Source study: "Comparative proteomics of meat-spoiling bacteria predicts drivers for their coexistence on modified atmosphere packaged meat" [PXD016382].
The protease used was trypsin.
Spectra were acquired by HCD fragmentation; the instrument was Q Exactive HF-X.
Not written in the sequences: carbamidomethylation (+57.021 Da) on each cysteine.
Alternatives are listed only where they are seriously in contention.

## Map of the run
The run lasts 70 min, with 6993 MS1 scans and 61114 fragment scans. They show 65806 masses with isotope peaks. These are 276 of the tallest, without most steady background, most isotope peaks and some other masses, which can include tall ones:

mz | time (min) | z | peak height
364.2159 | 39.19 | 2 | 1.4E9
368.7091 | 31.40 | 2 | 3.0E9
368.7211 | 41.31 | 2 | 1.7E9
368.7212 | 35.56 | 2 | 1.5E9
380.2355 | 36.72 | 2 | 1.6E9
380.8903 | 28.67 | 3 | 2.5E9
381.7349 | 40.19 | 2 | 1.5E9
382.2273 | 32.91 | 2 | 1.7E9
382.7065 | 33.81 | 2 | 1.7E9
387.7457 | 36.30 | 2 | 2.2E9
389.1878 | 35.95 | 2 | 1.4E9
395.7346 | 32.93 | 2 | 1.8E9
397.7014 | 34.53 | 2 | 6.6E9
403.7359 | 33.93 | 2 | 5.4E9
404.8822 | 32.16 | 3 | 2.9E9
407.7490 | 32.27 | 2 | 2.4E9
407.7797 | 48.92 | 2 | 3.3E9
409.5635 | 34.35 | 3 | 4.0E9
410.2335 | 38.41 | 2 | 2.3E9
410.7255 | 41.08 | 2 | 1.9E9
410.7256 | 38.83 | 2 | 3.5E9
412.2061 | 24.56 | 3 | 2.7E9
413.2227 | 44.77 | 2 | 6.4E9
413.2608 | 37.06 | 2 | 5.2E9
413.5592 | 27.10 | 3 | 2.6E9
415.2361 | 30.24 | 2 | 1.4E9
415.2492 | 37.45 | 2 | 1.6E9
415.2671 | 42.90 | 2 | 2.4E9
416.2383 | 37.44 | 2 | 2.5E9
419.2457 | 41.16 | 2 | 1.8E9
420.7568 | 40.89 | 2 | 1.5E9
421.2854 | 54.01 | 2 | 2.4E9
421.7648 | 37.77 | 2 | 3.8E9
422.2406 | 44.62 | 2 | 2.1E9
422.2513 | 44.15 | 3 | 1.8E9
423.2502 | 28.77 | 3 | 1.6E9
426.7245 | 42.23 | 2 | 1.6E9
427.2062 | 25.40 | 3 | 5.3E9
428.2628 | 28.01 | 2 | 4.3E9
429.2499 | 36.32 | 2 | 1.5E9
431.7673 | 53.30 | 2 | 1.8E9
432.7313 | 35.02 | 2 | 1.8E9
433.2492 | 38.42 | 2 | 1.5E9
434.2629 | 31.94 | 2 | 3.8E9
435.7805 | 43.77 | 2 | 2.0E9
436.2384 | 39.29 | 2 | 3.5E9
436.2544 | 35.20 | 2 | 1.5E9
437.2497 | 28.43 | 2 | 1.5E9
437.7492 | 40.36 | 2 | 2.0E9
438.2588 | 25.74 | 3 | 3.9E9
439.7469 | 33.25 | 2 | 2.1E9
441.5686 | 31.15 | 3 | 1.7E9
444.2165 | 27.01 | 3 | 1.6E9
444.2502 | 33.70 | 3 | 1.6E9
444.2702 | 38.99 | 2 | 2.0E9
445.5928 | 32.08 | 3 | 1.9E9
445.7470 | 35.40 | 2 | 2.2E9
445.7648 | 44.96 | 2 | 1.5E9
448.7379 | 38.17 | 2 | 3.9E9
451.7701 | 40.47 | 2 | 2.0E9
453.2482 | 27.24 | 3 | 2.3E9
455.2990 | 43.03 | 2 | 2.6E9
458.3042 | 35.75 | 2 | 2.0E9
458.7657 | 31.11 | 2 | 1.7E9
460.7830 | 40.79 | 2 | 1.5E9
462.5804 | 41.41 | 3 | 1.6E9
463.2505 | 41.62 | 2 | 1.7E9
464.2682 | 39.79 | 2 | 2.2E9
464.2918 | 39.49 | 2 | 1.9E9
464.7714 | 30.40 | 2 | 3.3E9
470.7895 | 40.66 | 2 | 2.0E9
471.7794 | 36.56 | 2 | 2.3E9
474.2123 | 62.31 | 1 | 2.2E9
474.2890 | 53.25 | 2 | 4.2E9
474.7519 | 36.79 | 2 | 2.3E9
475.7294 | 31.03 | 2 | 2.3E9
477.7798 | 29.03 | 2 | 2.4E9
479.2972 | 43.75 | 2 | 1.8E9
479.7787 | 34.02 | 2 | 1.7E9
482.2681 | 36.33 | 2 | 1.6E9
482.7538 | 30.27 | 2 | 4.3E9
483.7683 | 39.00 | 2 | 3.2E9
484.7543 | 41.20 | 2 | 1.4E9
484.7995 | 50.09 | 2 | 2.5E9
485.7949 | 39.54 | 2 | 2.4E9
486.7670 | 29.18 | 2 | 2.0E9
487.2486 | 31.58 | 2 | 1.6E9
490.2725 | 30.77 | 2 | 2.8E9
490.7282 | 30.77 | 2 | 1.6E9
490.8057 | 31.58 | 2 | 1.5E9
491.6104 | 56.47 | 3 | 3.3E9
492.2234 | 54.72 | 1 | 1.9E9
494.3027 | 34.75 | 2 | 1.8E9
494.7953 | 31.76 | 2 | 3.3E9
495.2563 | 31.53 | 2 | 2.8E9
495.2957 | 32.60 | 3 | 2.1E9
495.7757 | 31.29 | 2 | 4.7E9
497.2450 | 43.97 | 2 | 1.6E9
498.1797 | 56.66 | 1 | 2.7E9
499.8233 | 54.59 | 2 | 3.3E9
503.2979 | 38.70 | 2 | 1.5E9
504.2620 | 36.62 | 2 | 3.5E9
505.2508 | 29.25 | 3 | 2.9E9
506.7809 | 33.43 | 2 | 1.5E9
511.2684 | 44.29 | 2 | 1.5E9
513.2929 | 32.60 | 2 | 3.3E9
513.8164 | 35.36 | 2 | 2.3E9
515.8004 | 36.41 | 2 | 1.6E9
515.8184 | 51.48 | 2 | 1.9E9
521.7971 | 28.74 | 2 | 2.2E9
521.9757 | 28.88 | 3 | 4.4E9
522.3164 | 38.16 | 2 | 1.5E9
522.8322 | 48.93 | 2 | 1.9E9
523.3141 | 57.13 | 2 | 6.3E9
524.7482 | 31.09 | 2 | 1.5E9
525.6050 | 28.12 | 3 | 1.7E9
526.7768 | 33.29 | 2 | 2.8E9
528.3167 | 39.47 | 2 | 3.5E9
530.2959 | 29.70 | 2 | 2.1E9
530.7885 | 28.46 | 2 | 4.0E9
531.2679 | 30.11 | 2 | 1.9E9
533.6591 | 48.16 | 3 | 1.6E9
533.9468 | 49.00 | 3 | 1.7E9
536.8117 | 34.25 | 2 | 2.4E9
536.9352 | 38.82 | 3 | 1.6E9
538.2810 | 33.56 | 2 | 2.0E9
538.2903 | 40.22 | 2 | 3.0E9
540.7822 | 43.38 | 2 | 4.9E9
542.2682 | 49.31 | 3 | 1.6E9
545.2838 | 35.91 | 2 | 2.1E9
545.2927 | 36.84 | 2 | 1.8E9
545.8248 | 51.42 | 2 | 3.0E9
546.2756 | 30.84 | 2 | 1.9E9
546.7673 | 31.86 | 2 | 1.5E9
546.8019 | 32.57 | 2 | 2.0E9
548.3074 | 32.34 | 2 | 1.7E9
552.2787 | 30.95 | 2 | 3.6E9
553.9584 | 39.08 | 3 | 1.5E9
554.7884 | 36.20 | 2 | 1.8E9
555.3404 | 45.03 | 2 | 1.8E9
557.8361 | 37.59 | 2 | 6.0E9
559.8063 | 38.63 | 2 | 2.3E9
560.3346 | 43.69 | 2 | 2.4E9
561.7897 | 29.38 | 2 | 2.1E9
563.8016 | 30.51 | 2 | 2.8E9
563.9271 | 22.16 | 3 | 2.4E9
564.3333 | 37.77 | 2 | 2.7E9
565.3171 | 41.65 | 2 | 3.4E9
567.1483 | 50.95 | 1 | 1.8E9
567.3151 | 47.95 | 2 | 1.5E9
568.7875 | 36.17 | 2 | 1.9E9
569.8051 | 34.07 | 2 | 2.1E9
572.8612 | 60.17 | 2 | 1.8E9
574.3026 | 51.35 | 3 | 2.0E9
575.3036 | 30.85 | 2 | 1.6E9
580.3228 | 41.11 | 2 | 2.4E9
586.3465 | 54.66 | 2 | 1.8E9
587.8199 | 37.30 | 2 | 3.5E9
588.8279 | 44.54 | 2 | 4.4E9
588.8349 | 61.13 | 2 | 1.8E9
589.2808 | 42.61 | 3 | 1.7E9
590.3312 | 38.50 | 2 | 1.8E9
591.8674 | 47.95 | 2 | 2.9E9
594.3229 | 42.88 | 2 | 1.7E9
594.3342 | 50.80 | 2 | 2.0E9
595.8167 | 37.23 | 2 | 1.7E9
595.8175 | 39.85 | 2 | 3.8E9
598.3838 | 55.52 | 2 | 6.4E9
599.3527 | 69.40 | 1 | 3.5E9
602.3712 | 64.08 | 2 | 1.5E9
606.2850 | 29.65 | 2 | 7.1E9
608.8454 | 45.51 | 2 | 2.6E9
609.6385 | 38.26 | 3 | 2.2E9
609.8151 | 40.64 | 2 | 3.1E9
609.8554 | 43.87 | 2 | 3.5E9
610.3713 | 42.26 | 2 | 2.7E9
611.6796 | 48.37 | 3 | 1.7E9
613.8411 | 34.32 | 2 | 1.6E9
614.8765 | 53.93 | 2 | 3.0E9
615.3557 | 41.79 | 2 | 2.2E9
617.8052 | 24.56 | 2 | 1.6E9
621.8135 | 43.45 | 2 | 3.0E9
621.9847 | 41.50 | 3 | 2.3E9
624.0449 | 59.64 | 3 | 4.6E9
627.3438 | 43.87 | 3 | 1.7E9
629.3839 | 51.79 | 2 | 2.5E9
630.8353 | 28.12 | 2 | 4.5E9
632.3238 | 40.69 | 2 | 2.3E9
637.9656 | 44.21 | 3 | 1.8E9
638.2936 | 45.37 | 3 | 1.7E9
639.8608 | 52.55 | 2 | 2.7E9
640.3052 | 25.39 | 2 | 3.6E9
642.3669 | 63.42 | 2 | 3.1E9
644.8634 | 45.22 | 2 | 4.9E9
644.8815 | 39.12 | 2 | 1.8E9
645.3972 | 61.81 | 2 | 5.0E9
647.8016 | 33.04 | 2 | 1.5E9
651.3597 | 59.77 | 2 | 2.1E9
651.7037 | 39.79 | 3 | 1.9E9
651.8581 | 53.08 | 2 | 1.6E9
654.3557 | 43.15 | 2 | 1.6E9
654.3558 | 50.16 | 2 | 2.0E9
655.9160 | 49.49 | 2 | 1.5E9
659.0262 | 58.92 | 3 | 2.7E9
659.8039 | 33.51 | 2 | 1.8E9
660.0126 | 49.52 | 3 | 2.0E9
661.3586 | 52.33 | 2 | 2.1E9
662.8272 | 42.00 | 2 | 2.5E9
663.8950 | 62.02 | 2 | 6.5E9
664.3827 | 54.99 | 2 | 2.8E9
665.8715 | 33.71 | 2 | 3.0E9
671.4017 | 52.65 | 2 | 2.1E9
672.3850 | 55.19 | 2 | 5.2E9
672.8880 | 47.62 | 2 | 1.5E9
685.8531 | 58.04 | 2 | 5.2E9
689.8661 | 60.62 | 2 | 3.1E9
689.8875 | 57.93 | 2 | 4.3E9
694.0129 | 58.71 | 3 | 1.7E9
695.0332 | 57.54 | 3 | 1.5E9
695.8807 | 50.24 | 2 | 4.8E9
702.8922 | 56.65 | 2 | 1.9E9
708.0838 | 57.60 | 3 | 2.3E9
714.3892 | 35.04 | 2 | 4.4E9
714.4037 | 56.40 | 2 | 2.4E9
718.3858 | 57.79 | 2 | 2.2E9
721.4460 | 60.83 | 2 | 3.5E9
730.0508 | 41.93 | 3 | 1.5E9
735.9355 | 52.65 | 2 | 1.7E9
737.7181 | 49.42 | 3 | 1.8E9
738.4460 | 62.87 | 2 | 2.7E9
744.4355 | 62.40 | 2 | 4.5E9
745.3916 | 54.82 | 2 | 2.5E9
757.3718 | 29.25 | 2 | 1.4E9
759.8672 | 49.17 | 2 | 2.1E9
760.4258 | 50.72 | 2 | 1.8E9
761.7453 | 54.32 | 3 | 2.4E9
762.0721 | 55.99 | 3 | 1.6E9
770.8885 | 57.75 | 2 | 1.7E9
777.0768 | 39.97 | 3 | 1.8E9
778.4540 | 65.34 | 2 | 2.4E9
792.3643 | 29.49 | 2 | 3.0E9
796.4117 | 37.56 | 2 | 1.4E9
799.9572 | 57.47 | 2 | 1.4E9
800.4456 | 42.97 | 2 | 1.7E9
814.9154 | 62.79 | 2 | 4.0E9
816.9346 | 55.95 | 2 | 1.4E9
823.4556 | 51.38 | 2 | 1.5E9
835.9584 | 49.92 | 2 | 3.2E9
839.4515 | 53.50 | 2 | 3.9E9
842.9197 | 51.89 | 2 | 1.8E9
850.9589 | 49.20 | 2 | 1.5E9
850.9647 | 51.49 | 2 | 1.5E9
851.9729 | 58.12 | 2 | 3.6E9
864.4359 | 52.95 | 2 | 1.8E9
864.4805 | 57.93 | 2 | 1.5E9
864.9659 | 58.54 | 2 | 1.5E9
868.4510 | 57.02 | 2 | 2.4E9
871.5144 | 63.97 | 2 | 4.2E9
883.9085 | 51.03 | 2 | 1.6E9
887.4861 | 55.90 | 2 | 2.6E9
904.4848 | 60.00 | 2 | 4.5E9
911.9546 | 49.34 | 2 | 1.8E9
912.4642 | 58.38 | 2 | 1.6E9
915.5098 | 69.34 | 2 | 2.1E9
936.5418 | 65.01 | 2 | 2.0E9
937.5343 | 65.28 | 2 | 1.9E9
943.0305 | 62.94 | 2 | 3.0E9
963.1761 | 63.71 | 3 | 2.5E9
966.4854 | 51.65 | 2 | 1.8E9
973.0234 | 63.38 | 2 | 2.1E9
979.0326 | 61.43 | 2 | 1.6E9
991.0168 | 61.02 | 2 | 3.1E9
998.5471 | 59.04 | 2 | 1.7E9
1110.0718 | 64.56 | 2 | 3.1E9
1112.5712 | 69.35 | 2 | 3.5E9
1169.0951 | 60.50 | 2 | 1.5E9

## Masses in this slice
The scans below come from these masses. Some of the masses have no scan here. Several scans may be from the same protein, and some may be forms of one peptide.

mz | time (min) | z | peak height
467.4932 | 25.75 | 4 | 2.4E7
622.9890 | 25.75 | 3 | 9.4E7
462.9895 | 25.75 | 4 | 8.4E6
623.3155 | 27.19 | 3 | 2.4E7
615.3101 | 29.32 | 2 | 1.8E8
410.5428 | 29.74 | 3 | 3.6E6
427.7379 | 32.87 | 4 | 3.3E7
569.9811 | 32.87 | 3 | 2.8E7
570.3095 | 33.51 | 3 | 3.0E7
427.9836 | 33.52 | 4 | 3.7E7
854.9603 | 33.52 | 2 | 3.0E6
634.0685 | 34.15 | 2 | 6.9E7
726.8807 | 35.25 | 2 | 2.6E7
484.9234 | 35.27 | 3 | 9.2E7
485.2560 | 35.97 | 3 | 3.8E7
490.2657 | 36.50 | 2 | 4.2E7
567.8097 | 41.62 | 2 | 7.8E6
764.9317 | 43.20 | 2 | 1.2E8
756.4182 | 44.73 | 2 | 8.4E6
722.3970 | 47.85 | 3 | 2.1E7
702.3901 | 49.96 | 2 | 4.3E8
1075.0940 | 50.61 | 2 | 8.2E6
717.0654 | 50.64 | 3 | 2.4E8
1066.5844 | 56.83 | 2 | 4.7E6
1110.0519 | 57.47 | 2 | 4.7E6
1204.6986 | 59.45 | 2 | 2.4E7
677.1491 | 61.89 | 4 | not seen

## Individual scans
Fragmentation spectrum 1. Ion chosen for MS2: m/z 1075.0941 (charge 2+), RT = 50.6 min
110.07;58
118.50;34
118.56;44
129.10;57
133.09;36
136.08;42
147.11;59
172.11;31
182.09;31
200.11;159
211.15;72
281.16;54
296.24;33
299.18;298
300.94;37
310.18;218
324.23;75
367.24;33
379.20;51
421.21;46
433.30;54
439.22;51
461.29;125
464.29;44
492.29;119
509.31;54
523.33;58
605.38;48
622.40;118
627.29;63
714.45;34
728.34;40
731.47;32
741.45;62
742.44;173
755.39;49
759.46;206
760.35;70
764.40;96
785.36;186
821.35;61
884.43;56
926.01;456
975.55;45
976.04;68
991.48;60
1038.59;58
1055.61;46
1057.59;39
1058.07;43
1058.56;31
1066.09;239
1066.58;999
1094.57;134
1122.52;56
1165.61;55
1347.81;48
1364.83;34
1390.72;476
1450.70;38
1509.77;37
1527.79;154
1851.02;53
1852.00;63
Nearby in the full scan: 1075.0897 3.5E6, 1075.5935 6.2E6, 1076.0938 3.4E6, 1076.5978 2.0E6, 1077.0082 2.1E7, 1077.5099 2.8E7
Fragment matches:
- imm H, 110.07
- y1-H2O, 129.10
- imm Y, 136.08
- y1, 147.11
- a2, 172.11
- b2-H2O, 182.09
- b2, 200.11
- internal PL, 211.15
- b3-H2O, 281.16
- b3, 299.18
- y2, 310.18
- internal PLI, 324.23
- internal PLVG, 367.24
- b4-NH3, 379.20
- y3-H2O, 421.21
- y3, 439.22
- internal PLIH, 461.29
- b5-NH3, 492.29
- b5, 509.31
- b6-NH3, 605.38
- b6, 622.40
- y5, 627.29
- y6, 728.34
- a7, 731.47
- b7-H2O, 741.45
- b7-NH3, 742.44
- y14-H2O^2, 755.39
- b7, 759.46
- y14^2, 764.40
- y7, 785.36
- y8, 884.43
- y17^2, 926.01
- y18^2, 975.55
- y18^2 iso1, 976.04
- b10-NH3, 1038.59
- b10, 1055.61
- precursor-H2O^2, 1066.09
- precursor-NH3^2, 1066.58
- y10, 1094.57
- y11, 1165.61
- b13-NH3, 1347.81
- b13, 1364.83
- y13, 1390.72
- y14-H2O, 1509.77
- y14, 1527.79
- y17, 1851.02
Peptide matches: {"QAVPLIHPQAPLVGTGMEYK": 0.99}

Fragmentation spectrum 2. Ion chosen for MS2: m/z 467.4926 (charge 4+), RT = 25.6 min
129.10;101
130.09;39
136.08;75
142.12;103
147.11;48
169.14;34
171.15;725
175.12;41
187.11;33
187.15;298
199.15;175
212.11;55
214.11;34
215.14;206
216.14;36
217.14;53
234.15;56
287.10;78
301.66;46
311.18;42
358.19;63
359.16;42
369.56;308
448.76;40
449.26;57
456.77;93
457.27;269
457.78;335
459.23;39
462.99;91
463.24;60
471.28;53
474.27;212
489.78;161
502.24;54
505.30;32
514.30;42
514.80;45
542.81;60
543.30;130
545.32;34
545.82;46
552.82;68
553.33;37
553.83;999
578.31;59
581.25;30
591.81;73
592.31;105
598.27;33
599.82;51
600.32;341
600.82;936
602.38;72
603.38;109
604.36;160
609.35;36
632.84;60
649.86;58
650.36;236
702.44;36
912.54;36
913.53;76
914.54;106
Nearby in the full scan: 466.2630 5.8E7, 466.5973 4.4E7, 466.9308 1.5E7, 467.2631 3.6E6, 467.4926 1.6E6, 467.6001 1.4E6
Fragment matches:
- y1-H2O, 129.10
- y1-NH3, 130.09
- imm Y, 136.08
- y1, 147.11
- b4-H2O^2, 214.11
- y4-NH3^2, 215.14
- y2, 234.15
- b3, 358.19
- precursor-H2O^4, 462.99
- precursor-NH3^4, 463.24
- y8^2, 471.28
- b5, 502.24
- y9^2, 552.82
- y10^2, 632.84
Peptide matches: {"RSNSGTCYNQRPIVSK": 0.90}

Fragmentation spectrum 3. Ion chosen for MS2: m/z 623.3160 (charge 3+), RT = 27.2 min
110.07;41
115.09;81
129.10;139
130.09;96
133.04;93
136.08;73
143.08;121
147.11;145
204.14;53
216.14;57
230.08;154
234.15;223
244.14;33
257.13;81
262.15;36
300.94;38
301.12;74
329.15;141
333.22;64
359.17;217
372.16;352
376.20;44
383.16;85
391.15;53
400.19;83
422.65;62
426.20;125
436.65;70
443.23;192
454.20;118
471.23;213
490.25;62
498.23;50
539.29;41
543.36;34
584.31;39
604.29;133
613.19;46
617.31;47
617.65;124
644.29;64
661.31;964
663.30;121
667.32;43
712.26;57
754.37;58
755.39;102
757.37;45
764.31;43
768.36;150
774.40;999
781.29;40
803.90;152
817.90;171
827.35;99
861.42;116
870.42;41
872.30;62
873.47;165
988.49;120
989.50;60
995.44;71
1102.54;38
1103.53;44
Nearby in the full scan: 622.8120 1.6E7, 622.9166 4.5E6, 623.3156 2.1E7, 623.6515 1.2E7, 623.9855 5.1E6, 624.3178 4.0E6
Against scan 2, the neutral mass is about 0.98 Da heavier. The peaks in common include scan 2's y1 and y2. Shifted by that mass: that scan's b3 to 359.17.
Fragment matches:
- y1-H2O, 129.10
- y1-NH3, 130.09
- imm C(cam), 133.04
- imm Y, 136.08
- y1, 147.11
- y2-H2O, 216.14
- y2, 234.15
- b2, 244.14
- y3, 333.22
- b3, 359.17
- y5, 543.36
- precursor-H2O^3, 617.31
- precursor-NH3^3, 617.65
- b11^2, 663.30
- y13^2, 755.39
- b7, 764.31
- b13^2, 768.36
- y14-H2O^2, 803.90
- b14^2, 817.90
- b15^2, 861.42
Peptide matches: {"RSN[Deamidated]SGTCYNQRPIVSK": 0.90}

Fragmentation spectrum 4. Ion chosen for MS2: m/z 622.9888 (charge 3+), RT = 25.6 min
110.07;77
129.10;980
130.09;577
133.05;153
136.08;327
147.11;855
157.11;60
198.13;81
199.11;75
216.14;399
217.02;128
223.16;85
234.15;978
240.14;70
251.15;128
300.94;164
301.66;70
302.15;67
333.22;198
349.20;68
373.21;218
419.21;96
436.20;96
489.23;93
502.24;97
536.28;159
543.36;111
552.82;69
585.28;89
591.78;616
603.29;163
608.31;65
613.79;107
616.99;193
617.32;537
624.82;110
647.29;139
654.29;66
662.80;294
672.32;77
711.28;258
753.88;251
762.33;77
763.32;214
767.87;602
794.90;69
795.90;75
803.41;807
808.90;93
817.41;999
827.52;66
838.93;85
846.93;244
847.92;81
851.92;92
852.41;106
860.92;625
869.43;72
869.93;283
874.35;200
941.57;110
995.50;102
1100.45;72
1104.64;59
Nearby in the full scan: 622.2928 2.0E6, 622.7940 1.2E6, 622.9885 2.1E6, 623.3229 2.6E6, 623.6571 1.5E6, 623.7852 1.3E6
The same neutral mass as scan 2, at another charge and at about the same time. Recurring here: scan 2's b5, y1, y2 and y9^2.
Fragment matches:
- y1-H2O, 129.10
- y1-NH3, 130.09
- imm C(cam), 133.05
- imm Y, 136.08
- y1, 147.11
- y2-H2O, 216.14
- y2, 234.15
- b6^2, 302.15
- y3, 333.22
- b5, 502.24
- y5, 543.36
- y9^2, 552.82
- b6-H2O, 585.28
- b6, 603.29
- precursor-H2O^3, 616.99
- precursor-NH3^3, 617.32
- b11-NH3^2, 654.29
- b11^2, 662.80
- b7, 763.32
- b13^2, 767.87
- y14-H2O^2, 803.41
- b14-NH3^2, 808.90
- b14^2, 817.41
- y7, 827.52
- b15-H2O^2, 851.92
- b15-NH3^2, 852.41
- b15^2, 860.92
- y8, 941.57
- y9, 1104.64
Peptide matches: {"RSNSGTCYNQRPIVSK": 0.99}

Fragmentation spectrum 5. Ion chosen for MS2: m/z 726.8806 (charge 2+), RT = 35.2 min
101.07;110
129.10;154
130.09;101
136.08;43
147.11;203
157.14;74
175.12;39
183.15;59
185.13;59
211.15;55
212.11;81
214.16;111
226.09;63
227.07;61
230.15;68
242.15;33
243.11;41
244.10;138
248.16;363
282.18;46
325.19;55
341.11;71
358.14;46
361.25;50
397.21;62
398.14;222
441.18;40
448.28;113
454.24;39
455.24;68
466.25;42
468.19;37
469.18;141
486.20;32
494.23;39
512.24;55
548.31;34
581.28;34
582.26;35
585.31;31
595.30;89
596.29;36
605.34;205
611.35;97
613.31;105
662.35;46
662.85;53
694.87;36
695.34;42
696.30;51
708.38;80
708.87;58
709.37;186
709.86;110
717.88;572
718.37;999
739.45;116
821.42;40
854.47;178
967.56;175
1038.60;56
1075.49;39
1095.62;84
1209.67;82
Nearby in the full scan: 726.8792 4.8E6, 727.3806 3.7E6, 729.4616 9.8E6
Fragment matches:
- a1, 101.07
- y1-H2O, 129.10
- y1-NH3, 130.09
- imm Y, 136.08
- y1, 147.11
- internal AL-CO, 157.14
- internal AL, 185.13
- b2-H2O, 226.09
- b2-NH3, 227.07
- y2-H2O, 230.15
- internal GAL, 242.15
- internal NGA, 243.11
- b2, 244.10
- y2, 248.16
- b3-NH3, 341.11
- b3, 358.14
- y3, 361.25
- b4-NH3, 398.14
- y4, 448.28
- b5-H2O, 468.19
- b5-NH3, 469.18
- b5, 486.20
- internal DKYS, 494.23
- y10^2, 548.31
- b6-H2O, 581.28
- b6-NH3, 582.26
- y11^2, 605.34
- y5, 611.35
- y12^2, 662.85
- b7-H2O, 696.30
- precursor-H2O^2, 717.88
- precursor-NH3^2, 718.37
- y6, 739.45
- y7, 854.47
- y8, 967.56
- y9, 1038.60
- b10-NH3, 1075.49
- y10, 1095.62
- y11, 1209.67
Peptide matches: {"QDNGALDKYSITK": 0.99}

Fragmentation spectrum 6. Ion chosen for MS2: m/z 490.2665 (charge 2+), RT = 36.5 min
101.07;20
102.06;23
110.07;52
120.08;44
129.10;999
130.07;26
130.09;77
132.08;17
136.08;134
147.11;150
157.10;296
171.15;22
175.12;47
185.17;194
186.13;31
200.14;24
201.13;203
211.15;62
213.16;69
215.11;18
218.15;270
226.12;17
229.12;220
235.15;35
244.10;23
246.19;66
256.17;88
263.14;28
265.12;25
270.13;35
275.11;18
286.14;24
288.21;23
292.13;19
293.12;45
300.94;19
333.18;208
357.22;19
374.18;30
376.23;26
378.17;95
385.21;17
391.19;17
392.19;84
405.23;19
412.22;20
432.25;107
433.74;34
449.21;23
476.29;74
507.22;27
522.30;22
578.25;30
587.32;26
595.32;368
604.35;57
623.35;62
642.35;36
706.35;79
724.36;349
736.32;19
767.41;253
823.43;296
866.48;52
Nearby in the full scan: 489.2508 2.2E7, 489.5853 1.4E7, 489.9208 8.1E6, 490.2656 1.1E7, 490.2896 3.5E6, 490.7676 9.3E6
Fragment matches:
- imm E, 102.06
- a2, 129.10
- y1-NH3, 130.09
- imm Y, 136.08
- y1, 147.11
- b2, 157.10
- y2-H2O, 200.14
- y2-NH3, 201.13
- internal VD, 215.11
- y2, 218.15
- internal VE, 229.12
- internal YV-CO, 235.15
- b3, 256.17
- internal YV, 263.14
- internal EY-CO, 265.12
- internal EY-H2O, 275.11
- internal VDA, 286.14
- internal EY, 293.12
- y3, 333.18
- a4, 357.22
- internal VEY-H2O, 374.18
- internal YVD, 378.17
- b4, 385.21
- internal VEY, 392.19
- y7^2, 412.22
- y4, 432.25
- internal YVDA, 449.21
- internal EYVD, 507.22
- y5, 595.32
- y6-H2O, 706.35
- y6, 724.36
- y7, 823.43
Peptide matches: {"GVVEYVDAK": 0.99}

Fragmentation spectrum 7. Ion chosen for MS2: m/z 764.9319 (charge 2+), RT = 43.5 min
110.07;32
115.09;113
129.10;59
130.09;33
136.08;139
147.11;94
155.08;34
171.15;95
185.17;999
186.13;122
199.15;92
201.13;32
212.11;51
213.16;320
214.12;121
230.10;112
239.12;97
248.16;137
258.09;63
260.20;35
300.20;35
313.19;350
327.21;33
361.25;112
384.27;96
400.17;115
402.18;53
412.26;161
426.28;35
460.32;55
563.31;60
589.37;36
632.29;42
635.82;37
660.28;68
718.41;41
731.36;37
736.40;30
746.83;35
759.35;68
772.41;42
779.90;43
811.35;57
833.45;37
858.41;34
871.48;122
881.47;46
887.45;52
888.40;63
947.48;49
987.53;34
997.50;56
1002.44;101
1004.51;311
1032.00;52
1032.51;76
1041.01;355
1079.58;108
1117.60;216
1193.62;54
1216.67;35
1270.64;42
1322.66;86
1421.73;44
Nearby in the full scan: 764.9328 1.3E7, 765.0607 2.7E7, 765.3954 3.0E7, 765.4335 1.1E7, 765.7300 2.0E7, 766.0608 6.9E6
Fragment matches:
- y1-H2O, 129.10
- y1-NH3, 130.09
- y1, 147.11
- a2, 171.15
- b2, 199.15
- y2, 260.20
- b3, 313.19
- internal NVI, 327.21
- a4, 384.27
- b4, 412.26
- internal VNVI, 426.28
- y5, 563.31
- y8, 833.45
- y9, 947.48
- y10, 1004.51
- y11, 1117.60
- y12, 1216.67
Peptide matches: {"VVNVIGNGNVSTDIK": 0.98}
Apparently also in the isolation window: VISGYTGGHVENPTYEEVLTK/3 at m/z 765.06, with b2 213.16, y2 248.16, b3 300.20, y3 361.25, y4 460.32, y5 589.37, y6 718.41, y7 881.47, y9 1079.58, y10 1193.62, y11 1322.66, y12 1421.73

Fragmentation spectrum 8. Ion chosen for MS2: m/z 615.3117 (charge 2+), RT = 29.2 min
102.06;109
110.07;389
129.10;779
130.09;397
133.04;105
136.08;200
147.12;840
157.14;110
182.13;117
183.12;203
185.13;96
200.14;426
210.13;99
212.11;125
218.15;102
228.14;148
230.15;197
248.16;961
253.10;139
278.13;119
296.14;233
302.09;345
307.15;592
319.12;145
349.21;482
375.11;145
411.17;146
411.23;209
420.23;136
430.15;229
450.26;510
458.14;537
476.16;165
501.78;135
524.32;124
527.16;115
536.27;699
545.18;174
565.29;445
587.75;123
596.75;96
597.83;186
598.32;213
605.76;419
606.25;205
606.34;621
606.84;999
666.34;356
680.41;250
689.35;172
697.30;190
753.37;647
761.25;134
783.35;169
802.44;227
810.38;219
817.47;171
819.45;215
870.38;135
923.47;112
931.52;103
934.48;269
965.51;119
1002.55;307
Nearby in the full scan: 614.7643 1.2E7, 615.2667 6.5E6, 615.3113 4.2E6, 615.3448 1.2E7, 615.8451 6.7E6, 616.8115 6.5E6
Fragment matches:
- imm H, 110.07
- y1-H2O, 129.10
- y1-NH3, 130.09
- imm C(cam), 133.04
- y1, 147.12
- b3-H2O, 278.13
- b3, 296.14
- y2, 307.15
- b4, 411.17
- y3, 420.23
- y10^2, 536.27
- b8, 697.30
- b9, 810.38
- y8, 819.45
- b10, 923.47
- y9, 934.48
Peptide matches: {"SAHDSGAALICK": 0.99}

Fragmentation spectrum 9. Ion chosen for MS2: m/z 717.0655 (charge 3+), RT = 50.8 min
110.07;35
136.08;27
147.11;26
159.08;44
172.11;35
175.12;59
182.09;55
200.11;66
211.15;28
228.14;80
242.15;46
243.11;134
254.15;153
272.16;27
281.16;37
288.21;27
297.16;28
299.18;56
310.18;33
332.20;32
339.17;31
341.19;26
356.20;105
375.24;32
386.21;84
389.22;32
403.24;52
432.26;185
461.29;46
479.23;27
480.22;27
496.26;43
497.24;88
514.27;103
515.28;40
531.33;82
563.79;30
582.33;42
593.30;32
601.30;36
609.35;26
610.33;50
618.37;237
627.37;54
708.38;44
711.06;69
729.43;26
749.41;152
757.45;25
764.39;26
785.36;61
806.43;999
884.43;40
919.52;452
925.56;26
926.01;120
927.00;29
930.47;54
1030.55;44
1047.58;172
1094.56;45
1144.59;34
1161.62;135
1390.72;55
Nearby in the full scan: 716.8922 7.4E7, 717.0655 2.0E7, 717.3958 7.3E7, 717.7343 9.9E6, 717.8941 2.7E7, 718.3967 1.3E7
Same neutral mass as scan 1, in a different charge state and at about the same time. The peaks in common include that scan's y1, y2, y7, y8, y10, y13, y14^2 and y17^2.
Fragment matches:
- imm H, 110.07
- imm Y, 136.08
- y1, 147.11
- a2, 172.11
- b2-H2O, 182.09
- b2, 200.11
- b3-H2O, 281.16
- b3, 299.18
- y2, 310.18
- precursor-H2O^3, 711.06
- y14^2, 764.39
- y7, 785.36
- y8, 884.43
- y17^2, 926.01
- y10, 1094.56
- y13, 1390.72
Peptide matches: {"QAVPLIHPQAPLVGTGMEYK": 0.90}
Apparently also in the isolation window: AGIFITVEGPDGAGK/2 at m/z 716.39, with b3 242.15, y4 332.20, b4 389.22, y7 601.30, y10 930.47

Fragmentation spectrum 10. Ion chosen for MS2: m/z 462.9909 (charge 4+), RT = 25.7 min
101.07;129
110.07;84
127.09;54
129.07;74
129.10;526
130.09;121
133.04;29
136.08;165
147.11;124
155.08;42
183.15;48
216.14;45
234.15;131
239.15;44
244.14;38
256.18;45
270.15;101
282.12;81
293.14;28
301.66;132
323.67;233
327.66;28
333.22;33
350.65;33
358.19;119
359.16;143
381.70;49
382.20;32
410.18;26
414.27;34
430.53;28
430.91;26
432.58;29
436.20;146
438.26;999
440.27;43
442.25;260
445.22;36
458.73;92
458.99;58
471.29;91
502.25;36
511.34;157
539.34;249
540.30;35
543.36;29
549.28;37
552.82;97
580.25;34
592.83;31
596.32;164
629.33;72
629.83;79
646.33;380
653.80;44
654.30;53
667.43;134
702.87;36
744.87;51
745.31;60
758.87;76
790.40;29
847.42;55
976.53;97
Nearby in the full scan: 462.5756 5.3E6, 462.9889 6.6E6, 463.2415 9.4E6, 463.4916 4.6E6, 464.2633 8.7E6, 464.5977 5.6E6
Against scan 2, this peptide measures about 18.01 Da lighter. The peaks in common include that scan's b3, b5, y1, y2, y8^2 and y9^2.
Fragment matches:
- imm Q, 101.07
- y1-H2O, 129.10
- y1-NH3, 130.09
- imm C(cam), 133.04
- imm Y, 136.08
- y1, 147.11
- y2-H2O, 216.14
- y2, 234.15
- b2, 244.14
- b6^2, 293.14
- y3, 333.22
- b3, 358.19
- y7^2, 414.27
- b11^3, 436.20
- b4, 445.22
- precursor-NH3^4, 458.73
- precursor-NH3^4 iso1, 458.99
- y8^2, 471.29
- b5, 502.25
- y5, 543.36
- y9^2, 552.82
- b11^2, 653.80
- b11^2 iso1, 654.30
- y12^2, 702.87
- b7, 745.31
- b13^2, 758.87
Peptide matches: {"RSNSGT[Dehydrated]CYNQRPIVSK": 0.90}

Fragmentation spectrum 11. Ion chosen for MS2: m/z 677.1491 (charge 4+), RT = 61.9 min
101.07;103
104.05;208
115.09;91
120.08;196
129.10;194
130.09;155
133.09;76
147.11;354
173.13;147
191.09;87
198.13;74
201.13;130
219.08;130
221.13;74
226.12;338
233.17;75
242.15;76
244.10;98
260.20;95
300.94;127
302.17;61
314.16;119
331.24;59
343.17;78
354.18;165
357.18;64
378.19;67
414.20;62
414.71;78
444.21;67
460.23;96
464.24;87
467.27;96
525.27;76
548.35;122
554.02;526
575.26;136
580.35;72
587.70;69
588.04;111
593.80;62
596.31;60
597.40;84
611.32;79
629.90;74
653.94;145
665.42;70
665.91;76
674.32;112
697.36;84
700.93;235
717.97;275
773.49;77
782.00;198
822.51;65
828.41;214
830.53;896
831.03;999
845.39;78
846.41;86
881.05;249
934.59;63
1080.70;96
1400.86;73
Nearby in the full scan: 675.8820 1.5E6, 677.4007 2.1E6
Fragment matches:
- imm Q, 101.07
- imm M, 104.05
- y1-H2O, 129.10
- y1-NH3, 130.09
- y1, 147.11
- internal SI-CO, 173.13
- a2, 191.09
- internal PQ-CO, 198.13
- internal SI, 201.13
- b2, 219.08
- internal PQ, 226.12
- internal IQ, 242.15
- internal QD, 244.10
- y2, 260.20
- internal TVT, 302.17
- b3-H2O, 314.16
- y3, 331.24
- internal QDV, 343.17
- internal PQQ, 354.18
- internal IQD, 357.18
- internal QDVA, 414.20
- internal SIQD, 444.21
- b4, 460.23
- internal PQQL, 467.27
- y15^3, 554.02
- b5, 575.26
- internal PQQLI, 580.35
- y16^3, 587.70
- y16^3 iso1, 588.04
- y11^2, 597.40
- y12^2, 653.94
- b6, 674.32
- y13^2, 717.97
- y14-NH3^2, 773.49
- y14^2, 782.00
- b8-H2O, 828.41
- y15^2, 830.53
- y15^2 iso1, 831.03
- b8, 846.41
- y16^2, 881.05
- y10, 1080.70
Peptide matches: {"MSIQDVATVTPQQLINIRPVVAAIK": 0.99}

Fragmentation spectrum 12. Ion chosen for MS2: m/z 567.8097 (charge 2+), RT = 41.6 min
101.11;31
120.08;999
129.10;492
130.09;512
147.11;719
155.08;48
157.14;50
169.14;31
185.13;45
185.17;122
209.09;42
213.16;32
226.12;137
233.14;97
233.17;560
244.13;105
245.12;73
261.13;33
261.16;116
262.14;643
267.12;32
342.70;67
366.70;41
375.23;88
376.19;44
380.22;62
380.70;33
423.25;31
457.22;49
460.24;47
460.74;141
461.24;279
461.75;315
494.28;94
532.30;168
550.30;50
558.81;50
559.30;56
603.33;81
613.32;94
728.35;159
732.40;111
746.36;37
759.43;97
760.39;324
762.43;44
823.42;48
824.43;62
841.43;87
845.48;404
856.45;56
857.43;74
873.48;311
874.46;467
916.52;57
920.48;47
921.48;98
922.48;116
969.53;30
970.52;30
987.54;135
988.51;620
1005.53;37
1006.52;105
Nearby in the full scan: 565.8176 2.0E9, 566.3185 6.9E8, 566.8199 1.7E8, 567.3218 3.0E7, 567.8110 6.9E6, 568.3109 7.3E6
Fragment matches:
- imm K, 101.11
- imm F, 120.08
- y1-H2O, 129.10
- y1-NH3, 130.09
- y1, 147.11
- a2, 233.17
- y2-H2O, 244.13
- y2-NH3, 245.12
- b2, 261.16
- y2, 262.14
- y3, 375.23
- b3, 376.19
- y6^2, 380.22
- b6^2, 380.70
- internal PMID, 457.22
- y8^2, 494.28
- b4, 532.30
- precursor-H2O^2, 558.81
- precursor-H2O^2 iso1, 559.30
- y5, 603.33
- a6, 732.40
- y6, 759.43
- b6, 760.39
- a7, 845.48
- b7-NH3, 856.45
- y7-NH3, 857.43
- b7, 873.48
- y7, 874.46
- y8-H2O, 969.53
- y8-NH3, 970.52
- y8, 987.54
- b8, 988.51
Peptide matches: {"FLDRPMIDK": 0.99}

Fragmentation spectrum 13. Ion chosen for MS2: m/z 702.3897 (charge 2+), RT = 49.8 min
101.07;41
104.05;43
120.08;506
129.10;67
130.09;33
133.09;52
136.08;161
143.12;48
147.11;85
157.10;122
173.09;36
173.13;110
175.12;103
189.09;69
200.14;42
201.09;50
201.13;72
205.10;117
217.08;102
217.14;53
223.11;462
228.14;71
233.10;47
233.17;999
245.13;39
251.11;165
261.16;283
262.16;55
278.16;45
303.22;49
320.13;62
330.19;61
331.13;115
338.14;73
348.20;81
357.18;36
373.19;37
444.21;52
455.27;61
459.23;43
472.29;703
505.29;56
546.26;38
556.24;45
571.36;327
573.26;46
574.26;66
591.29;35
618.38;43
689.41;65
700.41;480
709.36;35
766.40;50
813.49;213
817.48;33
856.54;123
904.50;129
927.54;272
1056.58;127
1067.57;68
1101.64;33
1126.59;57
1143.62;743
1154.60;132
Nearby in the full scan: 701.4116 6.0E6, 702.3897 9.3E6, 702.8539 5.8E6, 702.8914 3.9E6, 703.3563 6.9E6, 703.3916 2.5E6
Fragment matches:
- imm F, 120.08
- internal IS-CO, 173.13
- y1, 175.12
- internal SE-CO, 189.09
- internal NL-CO, 200.14
- internal IS, 201.13
- internal SE, 217.08
- internal NL, 228.14
- a2, 233.17
- b2, 261.16
- y2, 262.16
- b3-H2O, 330.19
- internal SEN, 331.13
- b3, 348.20
- internal ENL, 357.18
- internal ISEN, 444.21
- y4-NH3, 455.27
- b4-H2O, 459.23
- y4, 472.29
- y5, 571.36
- b5-NH3, 574.26
- b5, 591.29
- y6, 700.41
- y7, 813.49
- y8, 927.54
- y9, 1056.58
- y10-NH3, 1126.59
- y10, 1143.62
Peptide matches: {"FISENLEVPISR": 0.99}
Apparently also in the isolation window: SYSYSQALNIMK/2 at m/z 702.86, with y1 147.11, b2 251.11, y2 278.16, b3 338.14, y4 505.29, y5 618.38, y6 689.41, y8 904.50, y9 1067.57, y10 1154.60

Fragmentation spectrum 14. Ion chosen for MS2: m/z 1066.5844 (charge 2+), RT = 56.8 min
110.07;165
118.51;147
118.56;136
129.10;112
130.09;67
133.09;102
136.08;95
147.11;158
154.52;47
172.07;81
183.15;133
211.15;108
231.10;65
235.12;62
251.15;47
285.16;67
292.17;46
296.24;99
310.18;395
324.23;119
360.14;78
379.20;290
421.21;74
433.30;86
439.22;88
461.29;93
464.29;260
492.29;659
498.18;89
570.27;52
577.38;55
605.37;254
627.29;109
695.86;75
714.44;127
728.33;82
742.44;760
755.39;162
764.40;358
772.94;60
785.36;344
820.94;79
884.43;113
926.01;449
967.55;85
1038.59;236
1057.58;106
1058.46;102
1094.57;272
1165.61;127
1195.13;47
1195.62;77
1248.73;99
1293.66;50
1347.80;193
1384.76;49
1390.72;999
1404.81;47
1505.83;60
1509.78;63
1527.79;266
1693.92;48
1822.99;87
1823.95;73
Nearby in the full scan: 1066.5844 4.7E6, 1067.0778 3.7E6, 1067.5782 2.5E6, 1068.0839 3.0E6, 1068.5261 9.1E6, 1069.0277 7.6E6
Compared with scan 1, this peptide measures about 17.02 Da lighter. Recurring here: scan 1's y7, y8, y10, y11, y13, y14, y14^2 and y17^2. Shifted by that mass: that scan's b5 to 492.29, b6 to 605.37, b7 to 742.44, b10 to 1038.59, b13 to 1347.80.
Fragment matches:
- imm H, 110.07
- y1-H2O, 129.10
- y1-NH3, 130.09
- imm Y, 136.08
- y1, 147.11
- internal PL-CO, 183.15
- internal PL, 211.15
- internal HP, 235.12
- internal IH, 251.15
- y2-H2O, 292.17
- y2, 310.18
- internal PLI, 324.23
- b4, 379.20
- y3-H2O, 421.21
- y3, 439.22
- internal PLIH, 461.29
- a5, 464.29
- b5, 492.29
- y4, 570.27
- a6, 577.38
- b6, 605.37
- y5, 627.29
- y13^2, 695.86
- a7, 714.44
- y6, 728.33
- b7, 742.44
- y14-H2O^2, 755.39
- y14^2, 764.40
- b16-H2O^2, 772.94
- y7, 785.36
- y15^2, 820.94
- y8, 884.43
- y17^2, 926.01
- b9, 967.55
- b10, 1038.59
- precursor-H2O^2, 1057.58
- y10, 1094.57
- y11, 1165.61
- b12, 1248.73
- y12, 1293.66
- b13, 1347.80
- y13, 1390.72
- y14-H2O, 1509.78
- y14, 1527.79
- b17, 1693.92
- b18, 1822.99
Peptide matches: {"[Gln->pyro-Glu]-QAVPLIHPQAPLVGTGMEYK": 0.99}

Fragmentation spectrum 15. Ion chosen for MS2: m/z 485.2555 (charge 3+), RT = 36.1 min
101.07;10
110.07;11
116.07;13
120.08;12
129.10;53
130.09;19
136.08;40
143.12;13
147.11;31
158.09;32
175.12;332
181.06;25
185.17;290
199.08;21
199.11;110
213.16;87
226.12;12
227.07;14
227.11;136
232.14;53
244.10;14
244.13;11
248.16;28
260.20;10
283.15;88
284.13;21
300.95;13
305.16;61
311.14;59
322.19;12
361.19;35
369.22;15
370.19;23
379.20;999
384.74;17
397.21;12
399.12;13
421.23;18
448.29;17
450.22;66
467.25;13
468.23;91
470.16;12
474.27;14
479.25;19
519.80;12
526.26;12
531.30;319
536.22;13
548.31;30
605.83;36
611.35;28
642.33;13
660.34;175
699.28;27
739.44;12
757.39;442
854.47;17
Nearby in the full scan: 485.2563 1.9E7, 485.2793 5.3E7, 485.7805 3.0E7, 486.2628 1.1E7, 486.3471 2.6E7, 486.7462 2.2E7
Compared with scan 5, the neutral mass is about 1.00 Da heavier. Recurring here: scan 5's b2, y1, y2, y4, y5, y7 and y10^2. Moved by the same mass, divided by the ion's charge: scan 5's y11^2 to 605.83.
Fragment matches:
- a1, 101.07
- y2-NH3^2, 116.07
- y1-H2O, 129.10
- y1-NH3, 130.09
- imm Y, 136.08
- y1, 147.11
- b2-NH3, 227.07
- b2, 244.10
- y2, 248.16
- b4-NH3, 399.12
- y4, 448.29
- precursor-H2O^3, 479.25
- y9^2, 519.80
- y10^2, 548.31
- y11^2, 605.83
- y5, 611.35
- y7, 854.47
Peptide matches: {"QDN[Deamidated]GALDKYSITK": 0.85}

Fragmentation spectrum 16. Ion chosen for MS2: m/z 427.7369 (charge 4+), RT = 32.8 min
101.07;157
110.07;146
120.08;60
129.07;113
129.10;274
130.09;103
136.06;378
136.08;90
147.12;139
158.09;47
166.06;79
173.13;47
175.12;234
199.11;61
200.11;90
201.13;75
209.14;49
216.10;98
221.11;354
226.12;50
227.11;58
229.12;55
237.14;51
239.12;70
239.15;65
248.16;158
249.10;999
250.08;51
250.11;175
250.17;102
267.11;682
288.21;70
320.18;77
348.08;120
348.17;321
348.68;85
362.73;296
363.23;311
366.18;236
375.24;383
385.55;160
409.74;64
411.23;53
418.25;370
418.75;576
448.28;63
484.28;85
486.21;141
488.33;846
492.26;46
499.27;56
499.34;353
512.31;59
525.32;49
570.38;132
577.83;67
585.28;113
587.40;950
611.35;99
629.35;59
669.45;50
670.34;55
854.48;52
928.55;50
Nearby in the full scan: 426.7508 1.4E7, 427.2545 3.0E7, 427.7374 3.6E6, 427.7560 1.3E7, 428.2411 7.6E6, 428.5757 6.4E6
Against scan 5, the neutral mass is about 255.17 Da heavier. Recurring here: scan 5's y1, y2, y4, y5 and y7. Moved by the same mass: scan 5's b2 to 499.27 (b4 here).
Fragment matches:
- imm Q, 101.07
- b2-NH3^2, 120.08
- y1-H2O, 129.10
- y1-NH3, 130.09
- imm Y, 136.08
- y1, 147.12
- b2-NH3, 239.15
- y2, 248.16
- y4, 448.28
- y8^2, 484.28
- b4, 499.27
- y5, 611.35
- b6, 670.34
- y7, 854.48
Peptide matches: {"VRQDNGALDKYSITK": 0.90}

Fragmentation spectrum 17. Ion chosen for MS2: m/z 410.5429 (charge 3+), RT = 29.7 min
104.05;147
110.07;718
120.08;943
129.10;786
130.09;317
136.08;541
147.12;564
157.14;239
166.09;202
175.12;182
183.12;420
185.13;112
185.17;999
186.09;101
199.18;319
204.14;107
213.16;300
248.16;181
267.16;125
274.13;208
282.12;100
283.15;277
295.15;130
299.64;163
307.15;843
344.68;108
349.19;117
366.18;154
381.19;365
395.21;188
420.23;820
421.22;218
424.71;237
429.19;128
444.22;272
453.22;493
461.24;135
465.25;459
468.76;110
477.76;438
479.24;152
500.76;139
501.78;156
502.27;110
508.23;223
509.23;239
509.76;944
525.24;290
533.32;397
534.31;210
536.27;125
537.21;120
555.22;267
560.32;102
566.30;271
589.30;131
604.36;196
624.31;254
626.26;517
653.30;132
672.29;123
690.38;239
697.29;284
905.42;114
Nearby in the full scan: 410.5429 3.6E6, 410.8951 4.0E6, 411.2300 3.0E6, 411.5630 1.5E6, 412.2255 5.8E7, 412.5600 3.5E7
The same neutral mass as scan 8, in a different charge state. The peaks in common include scan 8's y1, y2 and y3.
Fragment matches:
- imm H, 110.07
- y1-H2O, 129.10
- y1-NH3, 130.09
- y1, 147.12
- y4^2, 267.16
- y2, 307.15
- y3, 420.23
- y4, 533.32
- b6-H2O, 537.21
- b6, 555.22
- y5, 604.36
- b7, 626.26
Peptide matches: {"SAHDSGAALICK": 0.99}

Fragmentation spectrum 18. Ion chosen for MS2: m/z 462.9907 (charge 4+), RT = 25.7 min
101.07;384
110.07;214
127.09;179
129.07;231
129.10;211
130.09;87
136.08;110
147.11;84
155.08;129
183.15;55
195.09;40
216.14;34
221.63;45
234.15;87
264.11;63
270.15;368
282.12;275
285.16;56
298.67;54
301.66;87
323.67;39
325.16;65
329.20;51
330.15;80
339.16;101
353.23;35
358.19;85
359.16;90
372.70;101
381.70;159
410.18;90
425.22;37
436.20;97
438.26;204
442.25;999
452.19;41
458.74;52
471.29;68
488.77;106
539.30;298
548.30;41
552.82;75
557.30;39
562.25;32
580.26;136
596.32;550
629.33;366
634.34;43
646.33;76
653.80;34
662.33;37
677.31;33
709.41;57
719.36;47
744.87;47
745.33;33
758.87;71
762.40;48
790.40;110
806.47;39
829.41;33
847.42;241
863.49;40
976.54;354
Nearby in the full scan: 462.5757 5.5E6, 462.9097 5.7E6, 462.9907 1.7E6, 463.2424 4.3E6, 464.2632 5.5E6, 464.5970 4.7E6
Fragment matches:
- imm Q, 101.07
- y1-H2O, 129.10
- y1-NH3, 130.09
- imm Y, 136.08
- y1, 147.11
- y2-H2O, 216.14
- y2, 234.15
- b3, 358.19
- b11^3, 436.20
- precursor-NH3^4, 458.74
- y8^2, 471.29
- y9^2, 552.82
- b11^2, 653.80
- b13^2, 758.87
Peptide matches: {"RSNSGT[Dehydrated]CYNQRPIVSK": 0.20, "RSNS[Dehydrated]GTCYNQRPIVSK": 0.15}
The fragments leave the site open.

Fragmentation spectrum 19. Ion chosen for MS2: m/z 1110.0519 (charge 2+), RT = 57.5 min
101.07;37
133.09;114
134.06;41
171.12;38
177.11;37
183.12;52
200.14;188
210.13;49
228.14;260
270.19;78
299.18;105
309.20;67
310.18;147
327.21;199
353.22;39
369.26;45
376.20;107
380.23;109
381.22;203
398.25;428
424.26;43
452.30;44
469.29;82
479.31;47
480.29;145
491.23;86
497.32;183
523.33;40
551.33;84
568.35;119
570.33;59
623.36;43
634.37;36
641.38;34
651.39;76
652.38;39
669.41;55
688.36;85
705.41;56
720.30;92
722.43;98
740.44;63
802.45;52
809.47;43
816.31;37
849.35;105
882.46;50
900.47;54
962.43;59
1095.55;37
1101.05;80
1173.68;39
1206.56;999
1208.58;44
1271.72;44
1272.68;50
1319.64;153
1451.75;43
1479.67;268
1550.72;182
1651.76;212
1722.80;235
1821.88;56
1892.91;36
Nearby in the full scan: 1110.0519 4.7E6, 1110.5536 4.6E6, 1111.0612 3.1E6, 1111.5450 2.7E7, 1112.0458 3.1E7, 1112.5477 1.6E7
Fragment matches:
- a1, 101.07
- internal VA, 171.12
- a2, 200.14
- b2-H2O, 210.13
- b2, 228.14
- internal VVA, 270.19
- b3-H2O, 309.20
- b3-NH3, 310.18
- b3, 327.21
- internal VVAV, 369.26
- y3, 376.20
- b4-H2O, 380.23
- b4-NH3, 381.22
- b4, 398.25
- b5-H2O, 479.31
- b5-NH3, 480.29
- y4, 491.23
- b5, 497.32
- b6-NH3, 551.33
- b6, 568.35
- b7-H2O, 651.39
- y6, 720.30
- b8-H2O, 722.43
- b8, 740.44
- y7, 849.35
- b9-H2O, 882.46
- b9, 900.47
- y8, 962.43
- precursor-H2O^2, 1101.05
- y10, 1206.56
- y11, 1319.64
- y12, 1479.67
- y13, 1550.72
- y14, 1651.76
- y15, 1722.80
- y16, 1821.88
- y17, 1892.91
Peptide matches: {"QVVAVATACIPFLENDDSNR": 0.90}

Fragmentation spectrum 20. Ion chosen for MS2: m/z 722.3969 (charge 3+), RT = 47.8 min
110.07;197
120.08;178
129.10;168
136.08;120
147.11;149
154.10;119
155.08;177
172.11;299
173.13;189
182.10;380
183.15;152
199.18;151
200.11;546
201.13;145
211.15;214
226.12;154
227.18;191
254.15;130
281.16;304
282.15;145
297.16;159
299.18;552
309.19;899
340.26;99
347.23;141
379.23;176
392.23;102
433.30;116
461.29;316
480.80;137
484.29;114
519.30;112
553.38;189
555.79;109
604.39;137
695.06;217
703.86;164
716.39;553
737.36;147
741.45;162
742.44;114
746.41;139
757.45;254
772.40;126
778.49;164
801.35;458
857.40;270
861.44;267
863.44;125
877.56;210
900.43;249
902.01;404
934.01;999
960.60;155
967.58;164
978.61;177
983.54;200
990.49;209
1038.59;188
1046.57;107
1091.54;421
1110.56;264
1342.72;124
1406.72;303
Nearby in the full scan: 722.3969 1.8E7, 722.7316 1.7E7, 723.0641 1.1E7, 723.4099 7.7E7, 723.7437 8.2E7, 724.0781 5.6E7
Against scan 9, the neutral mass is about 15.99 Da heavier. The peaks in common include that scan's b2, b3 and y1. Shifted by that mass, divided by the ion's charge: that scan's y7 to 801.35, y8 to 900.43, y10 to 1110.56, y13 to 1406.72, y14^2 to 772.40.
Fragment matches:
- imm H, 110.07
- y1-H2O, 129.10
- imm Y, 136.08
- y1, 147.11
- a2, 172.11
- b2-H2O, 182.10
- internal PL-CO, 183.15
- internal LI-CO, 199.18
- b2, 200.11
- internal PL, 211.15
- internal PQ, 226.12
- internal LI, 227.18
- b3-H2O, 281.16
- b3-NH3, 282.15
- internal PQA, 297.16
- b3, 299.18
- internal PLIH, 461.29
- b10-H2O^2, 519.30
- y10^2, 555.79
- b6-H2O, 604.39
- y13^2, 703.86
- precursor-H2O^3, 716.39
- y7-CH4SO, 737.36
- b7-H2O, 741.45
- b7-NH3, 742.44
- y14^2, 772.40
- y7, 801.35
- y8, 900.43
- y17-CH4SO^2, 902.01
- y17^2, 934.01
- y18^2, 983.54
- b10-NH3, 1038.59
- y10-CH4SO, 1046.57
- y10, 1110.56
- y13-CH4SO, 1342.72
- y13, 1406.72
Peptide matches: {"QAVPLIHPQAPLVGTGM[Oxidation]EYK": 0.90}

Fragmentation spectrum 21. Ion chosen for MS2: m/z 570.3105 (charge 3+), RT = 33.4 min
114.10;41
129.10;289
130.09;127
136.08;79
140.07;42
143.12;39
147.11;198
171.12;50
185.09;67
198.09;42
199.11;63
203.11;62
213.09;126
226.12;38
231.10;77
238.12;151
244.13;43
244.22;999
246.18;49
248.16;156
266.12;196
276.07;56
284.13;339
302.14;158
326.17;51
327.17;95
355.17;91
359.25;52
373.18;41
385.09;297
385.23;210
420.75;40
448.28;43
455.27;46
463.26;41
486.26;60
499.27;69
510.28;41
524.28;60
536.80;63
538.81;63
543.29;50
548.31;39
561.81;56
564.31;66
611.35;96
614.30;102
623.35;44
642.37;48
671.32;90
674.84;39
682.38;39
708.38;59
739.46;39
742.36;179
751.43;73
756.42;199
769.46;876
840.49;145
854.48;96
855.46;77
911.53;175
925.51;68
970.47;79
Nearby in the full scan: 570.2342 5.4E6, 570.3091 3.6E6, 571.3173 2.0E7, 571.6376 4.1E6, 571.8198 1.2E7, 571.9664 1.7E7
Compared with scan 16, the neutral mass is about 0.99 Da heavier. The peaks in common include that scan's b4, y1, y2, y4, y5 and y7. Shifted by that mass: scan 16's b6 to 671.32.
Fragment matches:
- y1-H2O, 129.10
- y1-NH3, 130.09
- imm Y, 136.08
- y1, 147.11
- y2, 248.16
- y4, 448.28
- b4, 499.27
- y10^2, 548.31
- precursor-H2O^3, 564.31
- y5, 611.35
- b5, 614.30
- b6, 671.32
- b12^2, 674.84
- b7, 742.36
- y7, 854.48
- b9, 970.47
Peptide matches: {"VRQDN[Deamidated]GALDKYSITK": 0.99}

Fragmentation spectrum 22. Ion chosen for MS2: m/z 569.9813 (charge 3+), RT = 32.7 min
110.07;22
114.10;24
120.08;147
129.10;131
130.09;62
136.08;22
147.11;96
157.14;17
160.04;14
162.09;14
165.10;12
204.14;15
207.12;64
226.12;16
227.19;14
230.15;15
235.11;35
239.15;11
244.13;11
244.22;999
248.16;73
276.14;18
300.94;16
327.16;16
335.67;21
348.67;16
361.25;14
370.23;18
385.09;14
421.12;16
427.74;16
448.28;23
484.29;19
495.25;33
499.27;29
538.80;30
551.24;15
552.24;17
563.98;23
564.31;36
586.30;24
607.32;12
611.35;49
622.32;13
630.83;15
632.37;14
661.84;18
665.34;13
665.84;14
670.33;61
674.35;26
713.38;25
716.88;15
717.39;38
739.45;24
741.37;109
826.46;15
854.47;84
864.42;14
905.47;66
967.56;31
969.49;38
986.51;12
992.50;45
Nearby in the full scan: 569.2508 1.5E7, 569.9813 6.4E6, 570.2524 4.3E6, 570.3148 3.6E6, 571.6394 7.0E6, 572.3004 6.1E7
The same neutral mass as scan 16, in a different charge state and at about the same time. The peaks in common include scan 16's b4, b6, y1, y2, y4, y5, y7 and y8^2.
Fragment matches:
- b2-NH3^2, 120.08
- y1-H2O, 129.10
- y1-NH3, 130.09
- imm Y, 136.08
- y1, 147.11
- y2-H2O, 230.15
- b2-NH3, 239.15
- y2, 248.16
- b6-NH3^2, 327.16
- b6^2, 335.67
- y3, 361.25
- y6^2, 370.23
- y7^2, 427.74
- y4, 448.28
- y8^2, 484.29
- b4, 499.27
- precursor-H2O^3, 563.98
- precursor-NH3^3, 564.31
- y5, 611.35
- b11-NH3^2, 622.32
- b11^2, 630.83
- b12-H2O^2, 665.34
- b12-NH3^2, 665.84
- b6, 670.33
- b12^2, 674.35
- a7, 713.38
- y6, 739.45
- b7, 741.37
- y7, 854.47
- y8, 967.56
- b9, 969.49
Peptide matches: {"VRQDNGALDKYSITK": 0.99}

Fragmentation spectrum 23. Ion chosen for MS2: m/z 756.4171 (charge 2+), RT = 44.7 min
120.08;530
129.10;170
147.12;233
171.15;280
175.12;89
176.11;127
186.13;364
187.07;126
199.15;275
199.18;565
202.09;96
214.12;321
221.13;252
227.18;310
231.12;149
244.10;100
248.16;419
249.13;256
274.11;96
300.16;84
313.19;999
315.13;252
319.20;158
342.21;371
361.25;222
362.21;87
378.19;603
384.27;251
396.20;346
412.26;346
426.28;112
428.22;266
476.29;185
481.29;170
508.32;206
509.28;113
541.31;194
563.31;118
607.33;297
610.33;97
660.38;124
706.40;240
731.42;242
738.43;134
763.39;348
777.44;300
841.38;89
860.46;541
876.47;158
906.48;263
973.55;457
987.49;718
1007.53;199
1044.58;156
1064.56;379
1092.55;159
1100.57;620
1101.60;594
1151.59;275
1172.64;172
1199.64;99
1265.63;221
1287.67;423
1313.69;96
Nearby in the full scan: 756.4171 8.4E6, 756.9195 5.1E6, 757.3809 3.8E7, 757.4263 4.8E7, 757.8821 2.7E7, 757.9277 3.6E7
Fragment matches:
- y1-H2O, 129.10
- y1, 147.12
- a2, 171.15
- b2, 199.15
- b3, 313.19
- a4, 384.27
- b4, 412.26
- internal VNVI, 426.28
- b5-NH3, 508.32
- y5, 563.31
- y10, 987.49
- y11, 1100.57
- y12, 1199.64
- y13, 1313.69
Peptide matches: {"VVNVIGNGN[Ammonia-loss]VSTDIK": 0.20, "VVNVIGN[Ammonia-loss]GNVSTDIK": 0.20}
The fragments leave the site open.

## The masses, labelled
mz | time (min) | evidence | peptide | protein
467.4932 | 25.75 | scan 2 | RSNSGTCYNQRPIVSK | rpoB
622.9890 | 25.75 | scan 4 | RSNSGTCYNQRPIVSK | rpoB
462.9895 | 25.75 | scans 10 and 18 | RSNSGT[Dehydrated]CYNQRPIVSK | rpoB
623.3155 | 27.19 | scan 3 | RSN[Deamidated]SGTCYNQRPIVSK | rpoB
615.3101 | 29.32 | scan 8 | SAHDSGAALICK | rpoB
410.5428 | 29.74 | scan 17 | SAHDSGAALICK | rpoB
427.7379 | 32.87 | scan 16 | VRQDNGALDKYSITK | rpoB
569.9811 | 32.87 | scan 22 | VRQDNGALDKYSITK | rpoB
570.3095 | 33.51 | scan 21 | VRQDN[Deamidated]GALDKYSITK | rpoB
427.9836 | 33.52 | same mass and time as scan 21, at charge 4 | VRQDN[Deamidated]GALDKYSITK | rpoB
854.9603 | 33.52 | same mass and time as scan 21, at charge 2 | VRQDN[Deamidated]GALDKYSITK | rpoB
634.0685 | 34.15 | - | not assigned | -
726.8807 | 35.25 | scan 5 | QDNGALDKYSITK | rpoB
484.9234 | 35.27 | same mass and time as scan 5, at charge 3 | QDNGALDKYSITK | rpoB
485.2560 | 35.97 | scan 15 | QDN[Deamidated]GALDKYSITK | rpoB
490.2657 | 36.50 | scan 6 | GVVEYVDAK | rpoB
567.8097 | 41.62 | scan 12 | FLDRPMIDK | rpoB
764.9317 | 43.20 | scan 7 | VVNVIGNGNVSTDIK | rpoB
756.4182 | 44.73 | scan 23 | VVNVIGNGN[Ammonia-loss]VSTDIK (only a guess) | rpoB, if the peptide is right
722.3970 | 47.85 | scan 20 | QAVPLIHPQAPLVGTGM[Oxidation]EYK | rpoB
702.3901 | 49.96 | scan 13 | FISENLEVPISR | rpoB
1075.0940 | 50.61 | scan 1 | QAVPLIHPQAPLVGTGMEYK | rpoB
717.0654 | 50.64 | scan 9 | QAVPLIHPQAPLVGTGMEYK | rpoB
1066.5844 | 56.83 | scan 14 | [Gln->pyro-Glu]-QAVPLIHPQAPLVGTGMEYK | rpoB
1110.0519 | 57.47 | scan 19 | QVVAVATACIPFLENDDSNR | rpoB
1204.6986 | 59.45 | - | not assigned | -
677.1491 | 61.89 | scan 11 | MSIQDVATVTPQQLINIRPVVAAIK | rpoB

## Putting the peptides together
- Scans 1, 2, 3, 4, 5, 6, 7, 8, 9, 10, 11, 12, 13, 14, 15, 16, 17, 19, 20, 21 and 22: 11 peptides of DNA-directed RNA polymerase subunit beta (rpoB, A0A5F0MW99). These scans cover residues 317-325, 367-381, 442-466, 603-614, 624-643, 653-684, 687-695, 699-713 and 716-731 of its 1194 residues. Scans 18 and 23 may belong here too.